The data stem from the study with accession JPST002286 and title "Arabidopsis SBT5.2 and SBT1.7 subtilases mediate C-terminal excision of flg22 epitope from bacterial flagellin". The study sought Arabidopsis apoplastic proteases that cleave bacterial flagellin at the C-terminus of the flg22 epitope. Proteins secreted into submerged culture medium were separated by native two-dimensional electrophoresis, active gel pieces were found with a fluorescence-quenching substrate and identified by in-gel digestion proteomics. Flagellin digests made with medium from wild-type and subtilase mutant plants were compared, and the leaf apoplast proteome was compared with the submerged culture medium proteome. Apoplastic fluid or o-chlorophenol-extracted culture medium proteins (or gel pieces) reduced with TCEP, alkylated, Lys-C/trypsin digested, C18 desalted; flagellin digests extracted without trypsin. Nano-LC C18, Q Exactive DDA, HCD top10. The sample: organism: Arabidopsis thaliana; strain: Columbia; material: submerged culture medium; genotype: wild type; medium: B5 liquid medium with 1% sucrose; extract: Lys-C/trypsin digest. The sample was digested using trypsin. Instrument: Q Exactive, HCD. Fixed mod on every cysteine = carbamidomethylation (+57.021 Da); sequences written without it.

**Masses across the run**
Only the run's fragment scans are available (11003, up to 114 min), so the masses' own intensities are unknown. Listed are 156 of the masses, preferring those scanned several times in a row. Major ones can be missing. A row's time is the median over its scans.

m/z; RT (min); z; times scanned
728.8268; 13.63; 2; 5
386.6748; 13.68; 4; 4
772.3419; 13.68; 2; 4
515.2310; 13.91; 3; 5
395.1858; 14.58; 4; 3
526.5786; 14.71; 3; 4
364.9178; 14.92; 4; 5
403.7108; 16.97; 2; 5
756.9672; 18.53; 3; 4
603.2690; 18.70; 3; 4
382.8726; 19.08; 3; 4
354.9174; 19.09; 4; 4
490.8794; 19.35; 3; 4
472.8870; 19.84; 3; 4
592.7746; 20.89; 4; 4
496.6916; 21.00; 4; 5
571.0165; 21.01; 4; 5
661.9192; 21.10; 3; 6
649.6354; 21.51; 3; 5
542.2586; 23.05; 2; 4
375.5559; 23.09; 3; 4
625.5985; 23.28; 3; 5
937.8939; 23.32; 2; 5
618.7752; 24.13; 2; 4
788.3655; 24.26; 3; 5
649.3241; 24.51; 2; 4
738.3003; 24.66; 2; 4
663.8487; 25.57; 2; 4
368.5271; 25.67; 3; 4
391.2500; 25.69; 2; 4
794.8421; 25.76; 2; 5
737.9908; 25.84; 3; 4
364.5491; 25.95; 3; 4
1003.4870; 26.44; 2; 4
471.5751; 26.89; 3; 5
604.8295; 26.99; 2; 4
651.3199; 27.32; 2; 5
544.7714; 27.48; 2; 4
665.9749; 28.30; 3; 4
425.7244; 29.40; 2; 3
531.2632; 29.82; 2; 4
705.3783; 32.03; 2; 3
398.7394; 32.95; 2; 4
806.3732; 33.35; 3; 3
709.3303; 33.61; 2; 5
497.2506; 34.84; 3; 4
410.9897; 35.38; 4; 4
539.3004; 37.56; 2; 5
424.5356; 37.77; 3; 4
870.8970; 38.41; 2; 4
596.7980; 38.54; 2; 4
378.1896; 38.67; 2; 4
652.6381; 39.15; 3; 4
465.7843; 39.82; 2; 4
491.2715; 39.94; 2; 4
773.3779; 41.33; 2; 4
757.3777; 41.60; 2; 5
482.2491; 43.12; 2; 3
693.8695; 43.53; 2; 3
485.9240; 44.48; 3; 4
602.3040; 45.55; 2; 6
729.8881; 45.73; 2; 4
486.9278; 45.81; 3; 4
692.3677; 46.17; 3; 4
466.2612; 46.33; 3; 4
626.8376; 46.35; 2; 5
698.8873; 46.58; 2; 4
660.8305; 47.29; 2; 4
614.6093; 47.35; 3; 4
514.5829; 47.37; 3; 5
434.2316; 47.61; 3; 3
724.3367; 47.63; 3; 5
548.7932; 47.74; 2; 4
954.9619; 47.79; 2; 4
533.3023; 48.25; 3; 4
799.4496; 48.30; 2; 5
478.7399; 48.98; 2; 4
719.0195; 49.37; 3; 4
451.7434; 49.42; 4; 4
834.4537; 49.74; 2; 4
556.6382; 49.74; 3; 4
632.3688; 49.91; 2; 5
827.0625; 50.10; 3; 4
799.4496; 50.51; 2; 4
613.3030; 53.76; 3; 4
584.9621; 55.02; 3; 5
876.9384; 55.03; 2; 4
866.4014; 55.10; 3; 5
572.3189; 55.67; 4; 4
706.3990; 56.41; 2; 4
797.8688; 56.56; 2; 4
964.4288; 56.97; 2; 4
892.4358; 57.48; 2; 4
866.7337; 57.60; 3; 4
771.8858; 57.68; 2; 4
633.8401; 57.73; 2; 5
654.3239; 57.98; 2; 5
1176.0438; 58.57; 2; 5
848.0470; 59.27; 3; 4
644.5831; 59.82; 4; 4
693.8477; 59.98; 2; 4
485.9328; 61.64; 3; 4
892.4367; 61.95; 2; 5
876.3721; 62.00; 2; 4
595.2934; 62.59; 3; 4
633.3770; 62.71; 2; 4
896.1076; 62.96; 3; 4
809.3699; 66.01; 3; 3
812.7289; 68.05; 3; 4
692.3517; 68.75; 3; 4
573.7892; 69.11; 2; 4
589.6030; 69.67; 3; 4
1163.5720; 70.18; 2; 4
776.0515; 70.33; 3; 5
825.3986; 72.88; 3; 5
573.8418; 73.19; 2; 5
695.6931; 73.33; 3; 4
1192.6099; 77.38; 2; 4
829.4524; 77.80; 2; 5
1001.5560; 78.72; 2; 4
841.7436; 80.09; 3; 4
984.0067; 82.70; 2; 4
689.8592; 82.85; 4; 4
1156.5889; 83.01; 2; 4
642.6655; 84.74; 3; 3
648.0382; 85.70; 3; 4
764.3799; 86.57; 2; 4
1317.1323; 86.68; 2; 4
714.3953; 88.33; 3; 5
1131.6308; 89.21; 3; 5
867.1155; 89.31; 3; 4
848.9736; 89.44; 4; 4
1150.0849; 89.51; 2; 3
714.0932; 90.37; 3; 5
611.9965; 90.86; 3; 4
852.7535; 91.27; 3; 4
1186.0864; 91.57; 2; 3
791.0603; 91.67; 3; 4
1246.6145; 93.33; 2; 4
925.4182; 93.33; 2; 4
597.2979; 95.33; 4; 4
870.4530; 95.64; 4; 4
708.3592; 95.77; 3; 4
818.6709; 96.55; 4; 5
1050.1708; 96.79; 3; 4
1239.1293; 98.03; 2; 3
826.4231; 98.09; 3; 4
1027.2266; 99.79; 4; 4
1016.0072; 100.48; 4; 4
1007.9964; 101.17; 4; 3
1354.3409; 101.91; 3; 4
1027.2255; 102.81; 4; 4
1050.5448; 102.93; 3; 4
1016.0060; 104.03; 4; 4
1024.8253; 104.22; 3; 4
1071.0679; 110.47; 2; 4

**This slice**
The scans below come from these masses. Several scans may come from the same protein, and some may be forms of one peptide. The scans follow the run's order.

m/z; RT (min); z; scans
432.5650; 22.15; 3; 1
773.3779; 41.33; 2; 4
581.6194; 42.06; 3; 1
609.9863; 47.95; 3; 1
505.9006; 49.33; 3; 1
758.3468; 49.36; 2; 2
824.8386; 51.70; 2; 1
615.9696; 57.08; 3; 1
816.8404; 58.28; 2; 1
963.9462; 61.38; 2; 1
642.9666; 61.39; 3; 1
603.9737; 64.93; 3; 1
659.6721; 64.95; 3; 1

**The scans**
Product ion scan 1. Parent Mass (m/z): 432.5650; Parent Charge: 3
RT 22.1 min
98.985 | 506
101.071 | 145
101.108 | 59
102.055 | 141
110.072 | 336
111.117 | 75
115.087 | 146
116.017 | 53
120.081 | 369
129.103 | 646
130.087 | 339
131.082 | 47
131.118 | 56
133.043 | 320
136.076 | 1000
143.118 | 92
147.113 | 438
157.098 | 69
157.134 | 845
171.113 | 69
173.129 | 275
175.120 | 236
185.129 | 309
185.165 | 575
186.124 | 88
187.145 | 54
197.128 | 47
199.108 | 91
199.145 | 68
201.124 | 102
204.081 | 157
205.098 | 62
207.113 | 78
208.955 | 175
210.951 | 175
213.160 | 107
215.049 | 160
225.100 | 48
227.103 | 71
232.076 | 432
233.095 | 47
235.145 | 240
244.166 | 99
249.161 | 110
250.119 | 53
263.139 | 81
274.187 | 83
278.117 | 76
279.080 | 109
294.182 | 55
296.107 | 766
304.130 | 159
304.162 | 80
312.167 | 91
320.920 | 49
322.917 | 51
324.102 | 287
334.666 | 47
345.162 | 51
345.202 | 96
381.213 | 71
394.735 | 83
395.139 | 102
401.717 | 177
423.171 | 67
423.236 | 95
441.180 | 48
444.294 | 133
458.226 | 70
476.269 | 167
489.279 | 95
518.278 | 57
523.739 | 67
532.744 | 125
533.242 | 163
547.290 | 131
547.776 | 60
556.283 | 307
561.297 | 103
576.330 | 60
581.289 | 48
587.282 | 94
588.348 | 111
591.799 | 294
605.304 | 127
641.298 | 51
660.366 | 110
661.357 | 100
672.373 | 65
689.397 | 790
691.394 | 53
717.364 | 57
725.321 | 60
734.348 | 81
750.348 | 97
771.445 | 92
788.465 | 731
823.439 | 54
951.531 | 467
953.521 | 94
Best candidate: IACYVTVRGEK (99%)
From: Large ribosomal subunit protein uL5z (RPL11A, P42795, Arabidopsis thaliana) (or a close relative)
Matched peaks:
101.108	imm K
102.055	imm E
129.103	y1-H2O
130.087	y1-NH3
133.043	imm C(cam)
136.076	imm Y
147.113	y1
157.134	a2
185.129	b2
345.162	b3
345.202	y6²⁺
394.735	y7²⁺
395.139	int(ACY)
423.171	int(CYV)
476.269	y8²⁺
489.279	y4
547.776	y9-NH3²⁺
556.283	y9²⁺
588.348	y5
591.799	y10²⁺
672.373	y6-NH3
689.397	y6
771.445	y7-NH3
788.465	y7
951.531	y8

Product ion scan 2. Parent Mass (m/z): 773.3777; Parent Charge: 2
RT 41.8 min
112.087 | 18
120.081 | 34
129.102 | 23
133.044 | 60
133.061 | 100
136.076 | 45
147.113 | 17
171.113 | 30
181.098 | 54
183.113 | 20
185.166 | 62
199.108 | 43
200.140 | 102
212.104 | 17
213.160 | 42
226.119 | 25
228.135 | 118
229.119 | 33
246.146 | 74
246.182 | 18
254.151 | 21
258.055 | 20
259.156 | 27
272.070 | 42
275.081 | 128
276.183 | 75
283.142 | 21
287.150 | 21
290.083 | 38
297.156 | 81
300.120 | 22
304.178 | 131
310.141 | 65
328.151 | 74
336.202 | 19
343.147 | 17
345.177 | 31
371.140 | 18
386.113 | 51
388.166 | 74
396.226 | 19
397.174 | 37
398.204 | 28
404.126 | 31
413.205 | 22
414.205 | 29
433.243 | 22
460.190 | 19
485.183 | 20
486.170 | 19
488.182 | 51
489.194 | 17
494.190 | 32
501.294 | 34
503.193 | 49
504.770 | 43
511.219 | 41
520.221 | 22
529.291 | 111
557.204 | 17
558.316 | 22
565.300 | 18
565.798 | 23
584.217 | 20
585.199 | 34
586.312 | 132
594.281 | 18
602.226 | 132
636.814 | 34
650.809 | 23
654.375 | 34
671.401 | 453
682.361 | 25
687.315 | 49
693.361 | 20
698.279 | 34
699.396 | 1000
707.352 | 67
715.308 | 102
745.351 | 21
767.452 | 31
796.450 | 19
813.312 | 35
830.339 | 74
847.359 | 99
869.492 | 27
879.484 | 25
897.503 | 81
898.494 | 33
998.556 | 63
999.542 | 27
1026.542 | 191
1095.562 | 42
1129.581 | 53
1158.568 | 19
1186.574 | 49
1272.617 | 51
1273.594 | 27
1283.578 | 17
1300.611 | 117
Best candidate: RFPQGLPTECNLN (99%)
From: Probable xyloglucan endotransglucosylase/hydrolase protein 12 (XTH12, Q9FKL9, Arabidopsis thaliana) (or a close relative)
Matched peaks:
112.087	imm R-NH3
120.081	imm F
133.044	imm C(cam)
133.061	y1
171.113	int(GL)
181.098	int(PT-H2O)
199.108	int(PT)
226.119	int(PQ)
228.135	y2-H2O
229.119	y2-NH3
246.146	y2
272.070	int(EC-H2O)
275.081	int(CN)
276.183	a2
283.142	int(PQG)
287.150	b2-NH3
290.083	int(EC)
304.178	b2
310.141	int(PTE-H2O)
328.151	int(PTE)
386.113	int(ECN-H2O)
388.166	int(CNL)
396.226	int(PQGL)
404.126	int(ECN)
488.182	int(PTEC)
501.294	a4
503.193	y4-NH3
504.770	b9-H2O²⁺
520.221	y4
529.291	b4
558.316	a5
586.312	b5
602.226	int(PTECN)
650.809	b11²⁺
671.401	a6
699.396	b6
707.352	b12²⁺
715.308	int(PTECNL)
796.450	b7
830.339	y7-NH3
847.359	y7
879.484	b8-H2O
897.503	b8
1026.542	b9
1186.574	b10
1272.617	a11
1283.578	b11-NH3
1300.611	b11

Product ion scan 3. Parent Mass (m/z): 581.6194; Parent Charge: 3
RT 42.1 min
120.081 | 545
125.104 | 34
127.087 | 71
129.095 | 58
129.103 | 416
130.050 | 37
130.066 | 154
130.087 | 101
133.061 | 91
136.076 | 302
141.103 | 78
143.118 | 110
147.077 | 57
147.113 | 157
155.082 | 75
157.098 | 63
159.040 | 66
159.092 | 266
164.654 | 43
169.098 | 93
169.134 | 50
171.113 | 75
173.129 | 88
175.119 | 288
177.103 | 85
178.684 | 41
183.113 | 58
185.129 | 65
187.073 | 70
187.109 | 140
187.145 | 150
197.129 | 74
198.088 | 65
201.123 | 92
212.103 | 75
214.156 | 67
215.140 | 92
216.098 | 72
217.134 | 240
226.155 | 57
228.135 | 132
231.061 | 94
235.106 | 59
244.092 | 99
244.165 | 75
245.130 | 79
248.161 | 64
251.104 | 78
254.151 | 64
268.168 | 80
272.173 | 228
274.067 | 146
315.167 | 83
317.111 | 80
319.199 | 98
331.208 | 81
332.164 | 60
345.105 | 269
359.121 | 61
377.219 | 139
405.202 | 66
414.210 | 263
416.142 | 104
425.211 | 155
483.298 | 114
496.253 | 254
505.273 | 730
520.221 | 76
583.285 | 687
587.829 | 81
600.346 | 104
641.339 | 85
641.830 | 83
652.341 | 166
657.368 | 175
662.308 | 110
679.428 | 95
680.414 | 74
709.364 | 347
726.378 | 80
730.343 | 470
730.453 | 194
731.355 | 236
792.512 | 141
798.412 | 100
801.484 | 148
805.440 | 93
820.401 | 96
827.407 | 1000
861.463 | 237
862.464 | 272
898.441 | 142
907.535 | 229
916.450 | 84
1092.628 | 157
Best candidate: VKTDWTNAPFSASYR (98%)
From: Probable xyloglucan endotransglucosylase/hydrolase protein 12 (XTH12, Q9FKL9, Arabidopsis thaliana)
Matched peaks:
120.081	imm F
136.076	imm Y
159.092	imm W
175.119	y1
332.164	int(PFS)
405.202	y7-H2O²⁺
414.210	y7²⁺
425.211	y3
496.253	y4
583.285	y5
730.343	y6
827.407	y7
898.441	y8
916.450	b8

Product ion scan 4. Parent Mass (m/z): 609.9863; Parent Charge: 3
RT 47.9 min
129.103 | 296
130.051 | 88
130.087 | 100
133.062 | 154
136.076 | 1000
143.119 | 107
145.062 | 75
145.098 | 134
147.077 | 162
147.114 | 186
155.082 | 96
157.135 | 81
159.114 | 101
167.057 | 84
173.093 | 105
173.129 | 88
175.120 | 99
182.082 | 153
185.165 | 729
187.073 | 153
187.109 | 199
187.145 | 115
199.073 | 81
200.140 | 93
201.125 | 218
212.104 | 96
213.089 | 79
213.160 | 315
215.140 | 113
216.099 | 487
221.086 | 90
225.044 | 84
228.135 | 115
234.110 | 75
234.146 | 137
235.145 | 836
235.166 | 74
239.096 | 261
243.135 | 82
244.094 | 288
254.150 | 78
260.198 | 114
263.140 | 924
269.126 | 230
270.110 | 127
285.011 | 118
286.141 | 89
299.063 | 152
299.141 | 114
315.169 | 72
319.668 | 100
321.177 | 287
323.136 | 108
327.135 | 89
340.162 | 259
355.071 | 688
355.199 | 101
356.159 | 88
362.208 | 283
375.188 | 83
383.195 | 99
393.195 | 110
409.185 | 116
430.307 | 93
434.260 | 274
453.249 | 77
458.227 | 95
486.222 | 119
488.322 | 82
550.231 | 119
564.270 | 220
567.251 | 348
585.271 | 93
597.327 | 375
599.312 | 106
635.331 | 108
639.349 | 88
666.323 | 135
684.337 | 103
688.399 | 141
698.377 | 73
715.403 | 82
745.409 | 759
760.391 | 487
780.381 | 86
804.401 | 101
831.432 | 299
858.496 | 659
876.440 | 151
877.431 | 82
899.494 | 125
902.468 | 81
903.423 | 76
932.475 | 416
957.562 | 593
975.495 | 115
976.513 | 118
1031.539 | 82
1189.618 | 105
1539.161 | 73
Best candidate: LVPGNSAGTVTAYYLSSK (99%)
From: Probable xyloglucan endotransglucosylase/hydrolase protein 12 (XTH12, Q9FKL9, Arabidopsis thaliana)
Matched peaks:
129.103	y1-H2O
130.087	y1-NH3
136.076	imm Y
147.114	y1
185.165	a2
213.160	b2
216.099	int(SAG)
234.146	y2
254.150	int(VPG)
269.126	int(PGN)
321.177	y3
356.159	int(PGNS)
434.260	y4
458.227	y8-NH3²⁺
597.327	y5
639.349	b7
760.391	y6
780.381	b9-NH3
831.432	y7
932.475	y8
1031.539	y9
1189.618	y11

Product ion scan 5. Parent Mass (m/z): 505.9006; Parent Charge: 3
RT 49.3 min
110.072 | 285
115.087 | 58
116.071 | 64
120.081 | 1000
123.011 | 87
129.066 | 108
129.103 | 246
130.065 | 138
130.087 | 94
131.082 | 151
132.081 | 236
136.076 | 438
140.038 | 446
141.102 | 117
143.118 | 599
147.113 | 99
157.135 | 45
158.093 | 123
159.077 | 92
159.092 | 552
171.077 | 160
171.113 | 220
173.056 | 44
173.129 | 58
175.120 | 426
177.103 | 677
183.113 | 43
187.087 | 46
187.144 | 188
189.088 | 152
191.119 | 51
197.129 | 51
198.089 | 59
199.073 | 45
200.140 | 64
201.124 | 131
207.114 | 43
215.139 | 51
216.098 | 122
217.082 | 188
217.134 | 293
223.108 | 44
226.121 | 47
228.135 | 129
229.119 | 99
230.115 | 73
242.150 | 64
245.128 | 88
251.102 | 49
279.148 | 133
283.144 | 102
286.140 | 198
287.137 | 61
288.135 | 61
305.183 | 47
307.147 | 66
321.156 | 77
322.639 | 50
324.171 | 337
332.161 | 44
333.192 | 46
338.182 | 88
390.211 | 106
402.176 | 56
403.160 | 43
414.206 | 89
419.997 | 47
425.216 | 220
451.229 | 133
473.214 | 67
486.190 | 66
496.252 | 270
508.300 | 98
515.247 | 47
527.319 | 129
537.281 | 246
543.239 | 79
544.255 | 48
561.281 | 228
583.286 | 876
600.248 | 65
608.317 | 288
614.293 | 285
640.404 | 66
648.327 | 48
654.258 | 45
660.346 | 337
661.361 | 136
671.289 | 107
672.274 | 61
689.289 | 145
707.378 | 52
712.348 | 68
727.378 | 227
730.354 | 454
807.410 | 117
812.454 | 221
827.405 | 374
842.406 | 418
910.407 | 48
Relative to scan 3, this peptide measures about 227.16 Da lighter. The peaks in common include that scan's y1, y3, y4, y5, y6, y7 and y7²⁺. Moved by the same mass: that scan's b8 to 689.289 (b6 here).
Best candidate: TDWTNAPFSASYR (99%)
From: Probable xyloglucan endotransglucosylase/hydrolase protein 12 (XTH12, Q9FKL9, Arabidopsis thaliana)
Matched peaks:
120.081	imm F
136.076	imm Y
158.093	y1-NH3
159.092	imm W
175.120	y1
189.088	a2
199.073	b2-H2O
217.082	b2
283.144	y5-H2O²⁺
287.137	int(TNA)
321.156	y2-NH3
332.161	int(PFS)
338.182	y2
402.176	int(WTN)
403.160	b3
414.206	y7²⁺
425.216	y3
473.214	int(WTNA)
496.252	y4
583.286	y5
600.248	b5-H2O
689.289	b6
712.348	y6-H2O
730.354	y6
827.405	y7
Another precursor seems to contribute: GIDLYFER, charge 2, m/z 506.76; its peaks: b2 171.113, b3 286.140, y3 451.229, y4 614.293, y5 727.378, y6 842.406

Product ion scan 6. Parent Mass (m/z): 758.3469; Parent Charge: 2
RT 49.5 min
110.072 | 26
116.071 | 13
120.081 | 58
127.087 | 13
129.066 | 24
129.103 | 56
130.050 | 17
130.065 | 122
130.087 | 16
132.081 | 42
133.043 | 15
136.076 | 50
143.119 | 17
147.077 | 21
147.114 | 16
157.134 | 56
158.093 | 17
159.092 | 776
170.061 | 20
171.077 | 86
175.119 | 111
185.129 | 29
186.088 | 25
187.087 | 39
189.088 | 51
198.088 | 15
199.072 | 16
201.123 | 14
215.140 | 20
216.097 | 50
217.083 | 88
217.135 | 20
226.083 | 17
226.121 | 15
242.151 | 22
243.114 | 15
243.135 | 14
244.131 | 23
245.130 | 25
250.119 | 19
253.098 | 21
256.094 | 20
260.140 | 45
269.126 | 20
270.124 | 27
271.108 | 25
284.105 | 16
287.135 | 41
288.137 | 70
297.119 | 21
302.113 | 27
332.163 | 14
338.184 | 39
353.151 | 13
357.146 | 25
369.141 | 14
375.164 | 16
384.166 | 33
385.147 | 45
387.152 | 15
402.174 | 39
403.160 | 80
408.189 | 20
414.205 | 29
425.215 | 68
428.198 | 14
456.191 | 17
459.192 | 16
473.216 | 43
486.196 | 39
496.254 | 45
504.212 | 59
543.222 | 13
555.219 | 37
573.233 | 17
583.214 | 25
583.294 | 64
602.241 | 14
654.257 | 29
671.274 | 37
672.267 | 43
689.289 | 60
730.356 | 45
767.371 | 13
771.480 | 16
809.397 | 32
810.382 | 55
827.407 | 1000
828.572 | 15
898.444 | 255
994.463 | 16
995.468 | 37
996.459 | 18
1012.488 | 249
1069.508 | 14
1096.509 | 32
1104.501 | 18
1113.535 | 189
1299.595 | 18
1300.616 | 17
Same neutral mass as scan 5, in a different charge state and at about the same time. Shared peaks include scan 5's y1, y2, y3, y4, y5, y6, y7 and y7²⁺.
Best candidate: TDWTNAPFSASYR (99%)
From: Probable xyloglucan endotransglucosylase/hydrolase protein 12 (XTH12, Q9FKL9, Arabidopsis thaliana)
Matched peaks:
120.081	imm F
136.076	imm Y
158.093	y1-NH3
159.092	imm W
175.119	y1
186.088	int(NA)
189.088	a2
198.088	int(TN-H2O)
199.072	b2-H2O
216.097	int(TN)
217.083	b2
217.135	int(PF-CO)
245.130	int(PF)
260.140	int(WT-CO)
269.126	int(TNA-H2O)
270.124	int(WT-H2O)
287.135	int(TNA)
288.137	int(WT)
302.113	int(DW)
332.163	int(PFS)
338.184	y2
375.164	a3
385.147	b3-H2O
403.160	b3
408.189	y3-NH3
414.205	y7²⁺
425.215	y3
473.216	int(WTNA)
486.196	b4-H2O
496.254	y4
504.212	b4
583.294	y5
671.274	b6-H2O
672.267	b6-NH3
689.289	b6
730.356	y6
809.397	y7-H2O
810.382	y7-NH3
827.407	y7
898.444	y8
994.463	y9-H2O
995.468	y9-NH3
1012.488	y9
1096.509	y10-NH3
1113.535	y10

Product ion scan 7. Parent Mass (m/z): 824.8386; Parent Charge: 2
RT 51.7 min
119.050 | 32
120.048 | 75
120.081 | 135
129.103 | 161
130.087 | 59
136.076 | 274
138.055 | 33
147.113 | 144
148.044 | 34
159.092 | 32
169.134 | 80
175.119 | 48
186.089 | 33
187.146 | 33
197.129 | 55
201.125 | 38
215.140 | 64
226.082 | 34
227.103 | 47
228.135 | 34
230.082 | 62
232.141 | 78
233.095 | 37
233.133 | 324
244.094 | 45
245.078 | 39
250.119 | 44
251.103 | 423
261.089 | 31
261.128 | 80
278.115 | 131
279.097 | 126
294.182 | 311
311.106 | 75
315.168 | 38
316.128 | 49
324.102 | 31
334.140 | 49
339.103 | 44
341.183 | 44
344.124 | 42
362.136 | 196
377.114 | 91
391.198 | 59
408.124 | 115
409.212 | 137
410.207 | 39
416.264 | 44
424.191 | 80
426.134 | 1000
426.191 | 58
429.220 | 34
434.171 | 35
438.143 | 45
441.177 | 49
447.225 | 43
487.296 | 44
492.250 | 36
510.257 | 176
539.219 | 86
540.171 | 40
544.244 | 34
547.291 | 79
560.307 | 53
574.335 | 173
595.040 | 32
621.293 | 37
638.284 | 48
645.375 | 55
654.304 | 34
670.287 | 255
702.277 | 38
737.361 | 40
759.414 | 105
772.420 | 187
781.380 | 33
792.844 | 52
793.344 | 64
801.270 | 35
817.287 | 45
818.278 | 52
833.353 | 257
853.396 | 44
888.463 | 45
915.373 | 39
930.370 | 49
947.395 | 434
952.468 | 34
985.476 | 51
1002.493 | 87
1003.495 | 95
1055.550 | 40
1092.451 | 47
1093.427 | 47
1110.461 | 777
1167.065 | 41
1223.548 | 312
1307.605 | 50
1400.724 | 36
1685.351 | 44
Best candidate: DYM(+15.99)IYNYCTDFK (99%)
From: Probable xyloglucan endotransglucosylase/hydrolase protein 12 (XTH12, Q9FKL9, Arabidopsis thaliana) (or a close relative)
Matched peaks:
120.081	imm F
129.103	y1-H2O
130.087	y1-NH3
136.076	imm Y
147.113	y1
233.133	int(M(+15.99)I-CO)
250.119	int(YN-CO)
251.103	a2
261.089	b2-H2O
261.128	int(M(+15.99)I)
278.115	int(YN)
279.097	b2
294.182	y2
311.106	int(YM(+15.99))
324.102	int(YC)
362.136	b3-CH4SO
377.114	int(CTD)
391.198	y3-H2O
408.124	b3-H2O
409.212	y3
424.191	int(YM(+15.99)I)
426.134	b3
438.143	int(NYC)
441.177	int(YNY)
492.250	y4-H2O
510.257	y4
539.219	b4
638.284	b5-CH4SO
670.287	y5
702.277	b5
792.844	precursor-CH4SO²⁺
793.344	precursor-CH4SO²⁺ isotope
833.353	y6
930.370	y7-NH3
947.395	y7
1092.451	y8-H2O
1093.427	y8-NH3
1110.461	y8
1223.548	y9

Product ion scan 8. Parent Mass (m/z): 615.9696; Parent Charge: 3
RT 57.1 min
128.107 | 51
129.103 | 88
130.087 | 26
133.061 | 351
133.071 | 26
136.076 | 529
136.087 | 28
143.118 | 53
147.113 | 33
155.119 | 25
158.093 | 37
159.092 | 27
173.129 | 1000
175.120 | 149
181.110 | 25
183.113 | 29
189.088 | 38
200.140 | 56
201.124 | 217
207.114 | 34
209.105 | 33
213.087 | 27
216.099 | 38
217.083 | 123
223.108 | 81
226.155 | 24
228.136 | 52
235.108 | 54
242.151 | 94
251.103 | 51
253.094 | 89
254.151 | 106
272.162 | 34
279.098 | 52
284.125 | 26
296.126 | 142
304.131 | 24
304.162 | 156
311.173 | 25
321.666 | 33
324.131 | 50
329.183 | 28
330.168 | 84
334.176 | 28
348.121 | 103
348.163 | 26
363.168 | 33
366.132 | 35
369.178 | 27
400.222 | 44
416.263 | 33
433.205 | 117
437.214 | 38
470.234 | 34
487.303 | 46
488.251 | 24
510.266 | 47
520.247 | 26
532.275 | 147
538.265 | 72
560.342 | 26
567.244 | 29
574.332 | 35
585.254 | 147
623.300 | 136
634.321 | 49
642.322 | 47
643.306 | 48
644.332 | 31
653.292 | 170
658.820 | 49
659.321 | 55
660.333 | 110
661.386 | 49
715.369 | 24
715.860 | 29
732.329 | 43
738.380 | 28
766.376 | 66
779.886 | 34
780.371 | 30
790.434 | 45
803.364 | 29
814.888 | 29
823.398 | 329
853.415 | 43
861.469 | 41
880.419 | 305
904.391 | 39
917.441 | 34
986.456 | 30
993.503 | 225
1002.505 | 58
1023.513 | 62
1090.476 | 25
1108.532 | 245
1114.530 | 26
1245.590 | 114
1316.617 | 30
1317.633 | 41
Best candidate: SISELAHDIGYQVEER (99%)
From: Branched-chain-amino-acid aminotransferase 6 (BCAT6, Q9LPM9, Arabidopsis thaliana)
Matched peaks:
136.076	imm Y
158.093	y1-NH3
173.129	a2
175.120	y1
181.110	int(AH-CO)
183.113	b2-H2O
189.088	int(SE-CO)
200.140	int(QV-CO)
201.124	b2
209.105	int(AH)
217.083	int(SE)
228.136	int(QV)
253.094	int(HD)
304.162	y2
321.666	y5-H2O²⁺
324.131	int(AHD)
330.168	int(ISE)
334.176	int(IGY)
433.205	y3
437.214	int(LAHD)
488.251	y8-H2O²⁺
532.275	y4
623.300	y10²⁺
642.322	y5-H2O
643.306	y5-NH3
658.820	y11²⁺
659.321	y11²⁺ isotope
660.333	y5
738.380	b7
779.886	y13²⁺
814.888	y14-NH3²⁺
823.398	y6
853.415	b8
880.419	y7
993.503	y8
1023.513	b10
1108.532	y9
1245.590	y10
1316.617	y11

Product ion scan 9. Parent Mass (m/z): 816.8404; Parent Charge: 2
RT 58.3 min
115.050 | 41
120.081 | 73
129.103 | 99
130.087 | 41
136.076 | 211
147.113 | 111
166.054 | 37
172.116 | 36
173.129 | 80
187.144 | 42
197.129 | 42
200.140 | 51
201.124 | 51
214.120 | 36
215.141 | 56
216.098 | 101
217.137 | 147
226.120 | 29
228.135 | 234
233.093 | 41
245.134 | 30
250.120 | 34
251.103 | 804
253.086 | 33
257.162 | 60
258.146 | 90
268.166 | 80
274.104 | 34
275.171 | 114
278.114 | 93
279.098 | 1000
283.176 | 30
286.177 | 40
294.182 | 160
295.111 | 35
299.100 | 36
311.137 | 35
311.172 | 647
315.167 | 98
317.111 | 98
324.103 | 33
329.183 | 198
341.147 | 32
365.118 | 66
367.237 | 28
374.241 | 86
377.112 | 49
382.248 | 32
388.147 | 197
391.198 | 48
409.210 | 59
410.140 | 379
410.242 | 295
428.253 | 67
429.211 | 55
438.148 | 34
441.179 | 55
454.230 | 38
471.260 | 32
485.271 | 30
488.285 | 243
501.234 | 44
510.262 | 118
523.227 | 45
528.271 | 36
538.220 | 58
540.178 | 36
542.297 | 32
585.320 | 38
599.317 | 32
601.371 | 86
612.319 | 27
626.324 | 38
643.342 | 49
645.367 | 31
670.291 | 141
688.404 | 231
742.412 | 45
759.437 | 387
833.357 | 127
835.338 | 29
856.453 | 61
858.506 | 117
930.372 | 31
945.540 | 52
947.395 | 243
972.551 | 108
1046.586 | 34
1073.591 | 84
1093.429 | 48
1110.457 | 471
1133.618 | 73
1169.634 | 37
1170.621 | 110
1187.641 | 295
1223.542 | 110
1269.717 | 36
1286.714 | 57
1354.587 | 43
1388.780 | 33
Compared with scan 7, the neutral mass is about 16.00 Da lighter. Recurring here: scan 7's y2, y3, y4, y5, y6, y7, y8 and y9. Moved by the same mass: that scan's b3 to 410.140, b4 to 523.227.
Best candidate: DYMIYNYCTDFK (99%)
From: Probable xyloglucan endotransglucosylase/hydrolase protein 12 (XTH12, Q9FKL9, Arabidopsis thaliana) (or a close relative)
Matched peaks:
120.081	imm F
129.103	y1-H2O
130.087	y1-NH3
136.076	imm Y
147.113	y1
251.103	a2
279.098	b2
294.182	y2
377.112	int(CTD)
391.198	y3-H2O
409.210	y3
410.140	b3
438.148	int(NYC)
441.179	int(YNY)
510.262	y4
523.227	b4
540.178	int(YCTD)
670.291	y5
833.357	y6
930.372	y7-NH3
947.395	y7
1093.429	y8-NH3
1110.457	y8
1223.542	y9
1354.587	y10

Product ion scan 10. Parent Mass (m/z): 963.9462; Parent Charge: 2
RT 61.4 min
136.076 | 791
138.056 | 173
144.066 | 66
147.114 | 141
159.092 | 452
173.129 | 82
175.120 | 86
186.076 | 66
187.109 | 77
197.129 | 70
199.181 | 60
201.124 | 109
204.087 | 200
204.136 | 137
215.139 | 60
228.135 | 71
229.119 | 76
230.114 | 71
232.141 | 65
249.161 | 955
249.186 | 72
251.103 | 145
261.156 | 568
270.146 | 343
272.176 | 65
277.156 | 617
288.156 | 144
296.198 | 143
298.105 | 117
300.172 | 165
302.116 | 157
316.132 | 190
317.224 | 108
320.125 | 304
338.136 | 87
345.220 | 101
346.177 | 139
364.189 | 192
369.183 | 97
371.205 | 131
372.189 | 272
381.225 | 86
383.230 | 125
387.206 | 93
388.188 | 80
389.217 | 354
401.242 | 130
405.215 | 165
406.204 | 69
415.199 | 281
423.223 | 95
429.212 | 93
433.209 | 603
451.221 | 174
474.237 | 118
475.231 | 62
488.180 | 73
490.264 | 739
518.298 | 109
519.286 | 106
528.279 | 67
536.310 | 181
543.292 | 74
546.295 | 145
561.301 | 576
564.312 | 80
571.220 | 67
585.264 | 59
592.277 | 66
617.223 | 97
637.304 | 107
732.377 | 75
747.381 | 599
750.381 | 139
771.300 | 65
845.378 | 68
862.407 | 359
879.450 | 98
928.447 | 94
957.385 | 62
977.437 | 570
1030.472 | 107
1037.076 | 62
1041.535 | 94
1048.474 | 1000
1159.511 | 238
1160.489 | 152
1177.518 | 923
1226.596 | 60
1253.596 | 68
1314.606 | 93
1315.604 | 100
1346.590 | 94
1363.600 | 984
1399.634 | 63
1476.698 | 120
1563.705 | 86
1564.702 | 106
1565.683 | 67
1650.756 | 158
Best candidate: IYSSLWEADDWATQGGK (99%)
From: Probable xyloglucan endotransglucosylase/hydrolase protein 12 (XTH12, Q9FKL9, Arabidopsis thaliana) (or a close relative)
Matched peaks:
136.076	imm Y
147.114	y1
159.092	imm W
173.129	int(SL-CO)
187.109	y2-NH3
201.124	int(SL)
204.136	y2
230.114	int(TQ)
249.161	a2
251.103	int(YS)
261.156	y3
270.146	int(SSL-H2O)
272.176	int(LW-CO)
277.156	b2
288.156	int(SSL)
300.172	int(LW)
302.116	int(DW)
316.132	int(WE)
320.125	int(YSS-H2O)
338.136	int(YSS)
346.177	b3-H2O
364.189	b3
371.205	y4-H2O
372.189	y4-NH3
387.206	int(SLW)
389.217	y4
423.223	a4
429.212	int(LWE)
433.209	b4-H2O
451.221	b4
474.237	int(SSLW)
488.180	int(ADDW)
490.264	y5
536.310	a5
543.292	y6-H2O
546.295	b5-H2O
561.301	y6
564.312	b5
732.377	b6-H2O
747.381	y7
750.381	b6
845.378	y8-NH3
862.407	y8
977.437	y9
1030.472	y10-H2O
1048.474	y10
1159.511	y11-H2O
1160.489	y11-NH3
1177.518	y11
1363.600	y12
1476.698	y13
1563.705	y14
1564.702	y14 isotope
1650.756	y15

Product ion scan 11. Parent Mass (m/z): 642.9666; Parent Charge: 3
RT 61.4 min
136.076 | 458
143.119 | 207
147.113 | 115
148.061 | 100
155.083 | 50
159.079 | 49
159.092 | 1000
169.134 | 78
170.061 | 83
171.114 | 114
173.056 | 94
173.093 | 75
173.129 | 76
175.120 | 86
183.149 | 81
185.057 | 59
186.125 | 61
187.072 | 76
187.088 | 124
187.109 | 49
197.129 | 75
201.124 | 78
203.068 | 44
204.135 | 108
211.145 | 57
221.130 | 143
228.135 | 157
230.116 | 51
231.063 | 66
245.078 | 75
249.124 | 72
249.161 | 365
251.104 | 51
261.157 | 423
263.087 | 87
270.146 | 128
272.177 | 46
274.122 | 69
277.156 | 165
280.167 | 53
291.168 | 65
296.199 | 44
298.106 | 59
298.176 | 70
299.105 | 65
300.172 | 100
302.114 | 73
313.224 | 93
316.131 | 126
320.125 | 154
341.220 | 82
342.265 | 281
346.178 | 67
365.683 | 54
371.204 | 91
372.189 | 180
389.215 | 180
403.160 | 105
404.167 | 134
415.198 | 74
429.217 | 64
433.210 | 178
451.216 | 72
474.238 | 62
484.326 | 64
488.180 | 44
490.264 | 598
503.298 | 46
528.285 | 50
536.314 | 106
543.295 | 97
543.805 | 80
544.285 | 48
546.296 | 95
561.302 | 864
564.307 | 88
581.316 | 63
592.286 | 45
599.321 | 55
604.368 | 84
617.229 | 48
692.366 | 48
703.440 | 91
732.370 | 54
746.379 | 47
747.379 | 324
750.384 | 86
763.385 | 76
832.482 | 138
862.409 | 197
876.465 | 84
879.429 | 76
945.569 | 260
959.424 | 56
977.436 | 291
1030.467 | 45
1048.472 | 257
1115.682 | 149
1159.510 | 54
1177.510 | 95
Same neutral mass as scan 10, in a different charge state and at about the same time. Recurring here: scan 10's y4, y5, y6, y7, y8, y9, y10 and y11.
Best candidate: IYSSLWEADDWATQGGK (99%)
From: Probable xyloglucan endotransglucosylase/hydrolase protein 12 (XTH12, Q9FKL9, Arabidopsis thaliana) (or a close relative)
Matched peaks:
136.076	imm Y
147.113	y1
155.083	int(AT-H2O)
159.079	int(AD-CO)
159.092	imm W
173.093	int(AT)
173.129	int(SL-CO)
186.125	y2-H2O
187.072	int(AD)
187.109	y2-NH3
201.124	int(SL)
203.068	int(DD-CO)
204.135	y2
230.116	int(TQ)
231.063	int(DD)
249.161	a2
251.104	int(YS)
261.157	y3
272.177	int(LW-CO)
274.122	int(DW-CO)
277.156	b2
300.172	int(LW)
302.114	int(DW)
316.131	int(WE)
346.178	b3-H2O
365.683	y7-NH3²⁺
371.204	y4-H2O
372.189	y4-NH3
389.215	y4
429.217	int(LWE)
433.210	b4-H2O
451.216	b4
474.238	int(SSLW)
488.180	int(ADDW)
490.264	y5
536.314	a5
543.295	y6-H2O
546.296	b5-H2O
561.302	y6
564.307	b5
732.370	b6-H2O
747.379	y7
750.384	b6
862.409	y8
879.429	b7
959.424	y9-H2O
977.436	y9
1030.467	y10-H2O
1048.472	y10
1159.510	y11-H2O
1177.510	y11

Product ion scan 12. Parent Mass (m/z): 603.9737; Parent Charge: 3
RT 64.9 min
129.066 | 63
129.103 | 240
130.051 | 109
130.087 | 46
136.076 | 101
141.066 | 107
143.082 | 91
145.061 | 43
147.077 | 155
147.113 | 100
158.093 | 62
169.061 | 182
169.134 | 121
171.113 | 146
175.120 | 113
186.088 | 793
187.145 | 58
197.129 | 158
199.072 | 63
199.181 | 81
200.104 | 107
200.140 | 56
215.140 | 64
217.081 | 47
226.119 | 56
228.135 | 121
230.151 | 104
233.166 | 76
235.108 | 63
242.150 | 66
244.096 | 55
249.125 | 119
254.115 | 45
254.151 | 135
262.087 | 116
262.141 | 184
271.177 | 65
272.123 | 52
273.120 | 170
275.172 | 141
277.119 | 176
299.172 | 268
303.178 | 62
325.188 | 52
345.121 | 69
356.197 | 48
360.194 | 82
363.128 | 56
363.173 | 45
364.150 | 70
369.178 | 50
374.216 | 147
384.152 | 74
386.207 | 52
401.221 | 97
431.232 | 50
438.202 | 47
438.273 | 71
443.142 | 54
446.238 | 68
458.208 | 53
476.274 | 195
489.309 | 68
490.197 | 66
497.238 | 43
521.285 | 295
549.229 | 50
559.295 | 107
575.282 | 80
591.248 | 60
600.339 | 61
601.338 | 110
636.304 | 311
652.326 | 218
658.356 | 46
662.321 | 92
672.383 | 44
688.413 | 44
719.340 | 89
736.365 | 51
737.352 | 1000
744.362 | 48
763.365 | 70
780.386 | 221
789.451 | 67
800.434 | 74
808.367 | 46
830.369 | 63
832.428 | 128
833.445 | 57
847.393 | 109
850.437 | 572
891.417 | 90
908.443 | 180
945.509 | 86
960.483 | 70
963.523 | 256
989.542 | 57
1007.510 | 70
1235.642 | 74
Best candidate: ANIFESGQLLTCTLDK (99%)
From: Probable xyloglucan endotransglucosylase/hydrolase protein 12 (XTH12, Q9FKL9, Arabidopsis thaliana)
Matched peaks:
129.103	y1-H2O
130.087	y1-NH3
145.061	int(SG)
147.113	y1
158.093	a2
169.061	b2-NH3
186.088	b2
187.145	int(LT-CO)
197.129	int(LT-H2O)
199.072	int(ES-H2O)
200.140	int(NI-CO)
215.140	int(LT)
217.081	int(ES)
228.135	int(NI)
242.150	int(QL)
249.125	int(FE-CO)
262.087	int(TC)
262.141	y2
271.177	a3
273.120	int(SGQ)
277.119	int(FE)
299.172	b3
364.150	int(FES)
369.178	y6²⁺
386.207	int(SGQL)
446.238	b4
476.274	y4
490.197	int(CTLD)
575.282	b5
636.304	y5
662.321	b6
719.340	b7
737.352	y6
830.369	b8-NH3
832.428	y7-H2O
847.393	b8
850.437	y7
945.509	y8-H2O
960.483	b9
963.523	y8
1235.642	y11

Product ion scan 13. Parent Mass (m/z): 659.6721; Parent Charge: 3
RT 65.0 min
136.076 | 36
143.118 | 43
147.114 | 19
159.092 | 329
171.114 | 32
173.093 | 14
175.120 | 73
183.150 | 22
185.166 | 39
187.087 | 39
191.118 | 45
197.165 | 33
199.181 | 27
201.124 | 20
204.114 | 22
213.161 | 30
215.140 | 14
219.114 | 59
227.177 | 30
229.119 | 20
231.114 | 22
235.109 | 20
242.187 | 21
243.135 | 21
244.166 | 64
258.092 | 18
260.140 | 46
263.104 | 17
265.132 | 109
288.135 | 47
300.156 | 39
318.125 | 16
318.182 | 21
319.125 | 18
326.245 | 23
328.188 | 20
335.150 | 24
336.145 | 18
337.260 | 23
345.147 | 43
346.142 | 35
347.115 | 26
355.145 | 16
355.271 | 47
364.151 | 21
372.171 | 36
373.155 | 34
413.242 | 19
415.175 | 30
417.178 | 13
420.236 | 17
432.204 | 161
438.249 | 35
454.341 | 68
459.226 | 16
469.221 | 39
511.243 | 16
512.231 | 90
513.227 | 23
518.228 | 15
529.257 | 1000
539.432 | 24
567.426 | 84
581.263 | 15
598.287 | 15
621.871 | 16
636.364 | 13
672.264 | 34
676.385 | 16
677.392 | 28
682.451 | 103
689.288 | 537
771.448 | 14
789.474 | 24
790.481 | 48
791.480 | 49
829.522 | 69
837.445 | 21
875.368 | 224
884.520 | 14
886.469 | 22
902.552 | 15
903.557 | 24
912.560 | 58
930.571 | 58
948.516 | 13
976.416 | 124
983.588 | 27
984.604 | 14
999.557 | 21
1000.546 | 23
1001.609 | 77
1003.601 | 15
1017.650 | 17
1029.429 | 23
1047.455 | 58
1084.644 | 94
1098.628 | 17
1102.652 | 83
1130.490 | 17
Best candidate: KLIVIDFTATWCPPCR (99%)
From: Thioredoxin H3 (TRX3, Q42403, Arabidopsis thaliana)
Matched peaks:
159.092	imm W
173.093	int(TA)
175.120	y1
185.166	int(IV-CO)
199.181	int(LI-CO)
201.124	int(ID-CO)
213.161	int(IV)
227.177	int(LI)
229.119	int(ID)
235.109	int(DF-CO)
242.187	b2
258.092	int(CP)
260.140	int(TW-CO)
263.104	int(DF)
265.132	y4²⁺
288.135	int(TW)
318.125	y2-NH3
319.125	int(WC-CO)
326.245	int(LIV)
328.188	int(VID)
335.150	y2
337.260	b3-H2O
345.147	y5²⁺
346.142	int(DFT-H2O)
347.115	int(WC)
355.145	int(CPP)
355.271	b3
364.151	int(DFT)
415.175	y3-NH3
432.204	y3
454.341	b4
511.243	y4-H2O
512.231	y4-NH3
529.257	y4
539.432	a5
567.426	b5
672.264	y5-NH3
682.451	b6
689.288	y5
829.522	b7
875.368	y6
912.560	b8-H2O
930.571	b8
976.416	y7
983.588	b9-H2O
1001.609	b9
1047.455	y8
1084.644	b10-H2O
1102.652	b10
1130.490	y9-H2O

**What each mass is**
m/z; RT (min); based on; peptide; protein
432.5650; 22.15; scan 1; IACYVTVRGEK; RPL11A (or a close relative)
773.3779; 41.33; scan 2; RFPQGLPTECNLN; XTH12 (or a close relative)
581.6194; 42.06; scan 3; VKTDWTNAPFSASYR; XTH12
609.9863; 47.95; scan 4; LVPGNSAGTVTAYYLSSK; XTH12
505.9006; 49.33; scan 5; TDWTNAPFSASYR; XTH12
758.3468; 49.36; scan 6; TDWTNAPFSASYR; XTH12
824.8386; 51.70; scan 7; DYM(+15.99)IYNYCTDFK; XTH12 (or a close relative)
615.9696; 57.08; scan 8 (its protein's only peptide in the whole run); SISELAHDIGYQVEER; BCAT6 (rests on one peptide)
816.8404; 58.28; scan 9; DYMIYNYCTDFK; XTH12 (or a close relative)
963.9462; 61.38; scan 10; IYSSLWEADDWATQGGK; XTH12 (or a close relative)
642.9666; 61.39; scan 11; IYSSLWEADDWATQGGK; XTH12 (or a close relative)
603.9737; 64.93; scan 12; ANIFESGQLLTCTLDK; XTH12
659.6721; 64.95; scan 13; KLIVIDFTATWCPPCR; TRX3

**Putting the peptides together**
- Scans 2, 3, 4, 5, 6, 7, 9, 10, 11 and 12: 7 peptides of Probable xyloglucan endotransglucosylase/hydrolase protein 12 (XTH12, Q9FKL9, Arabidopsis thaliana). These scans cover residues 40-55, 78-95, 185-216 and 261-285 of its 285 residues. 3 of the peptides could also come from a close relative.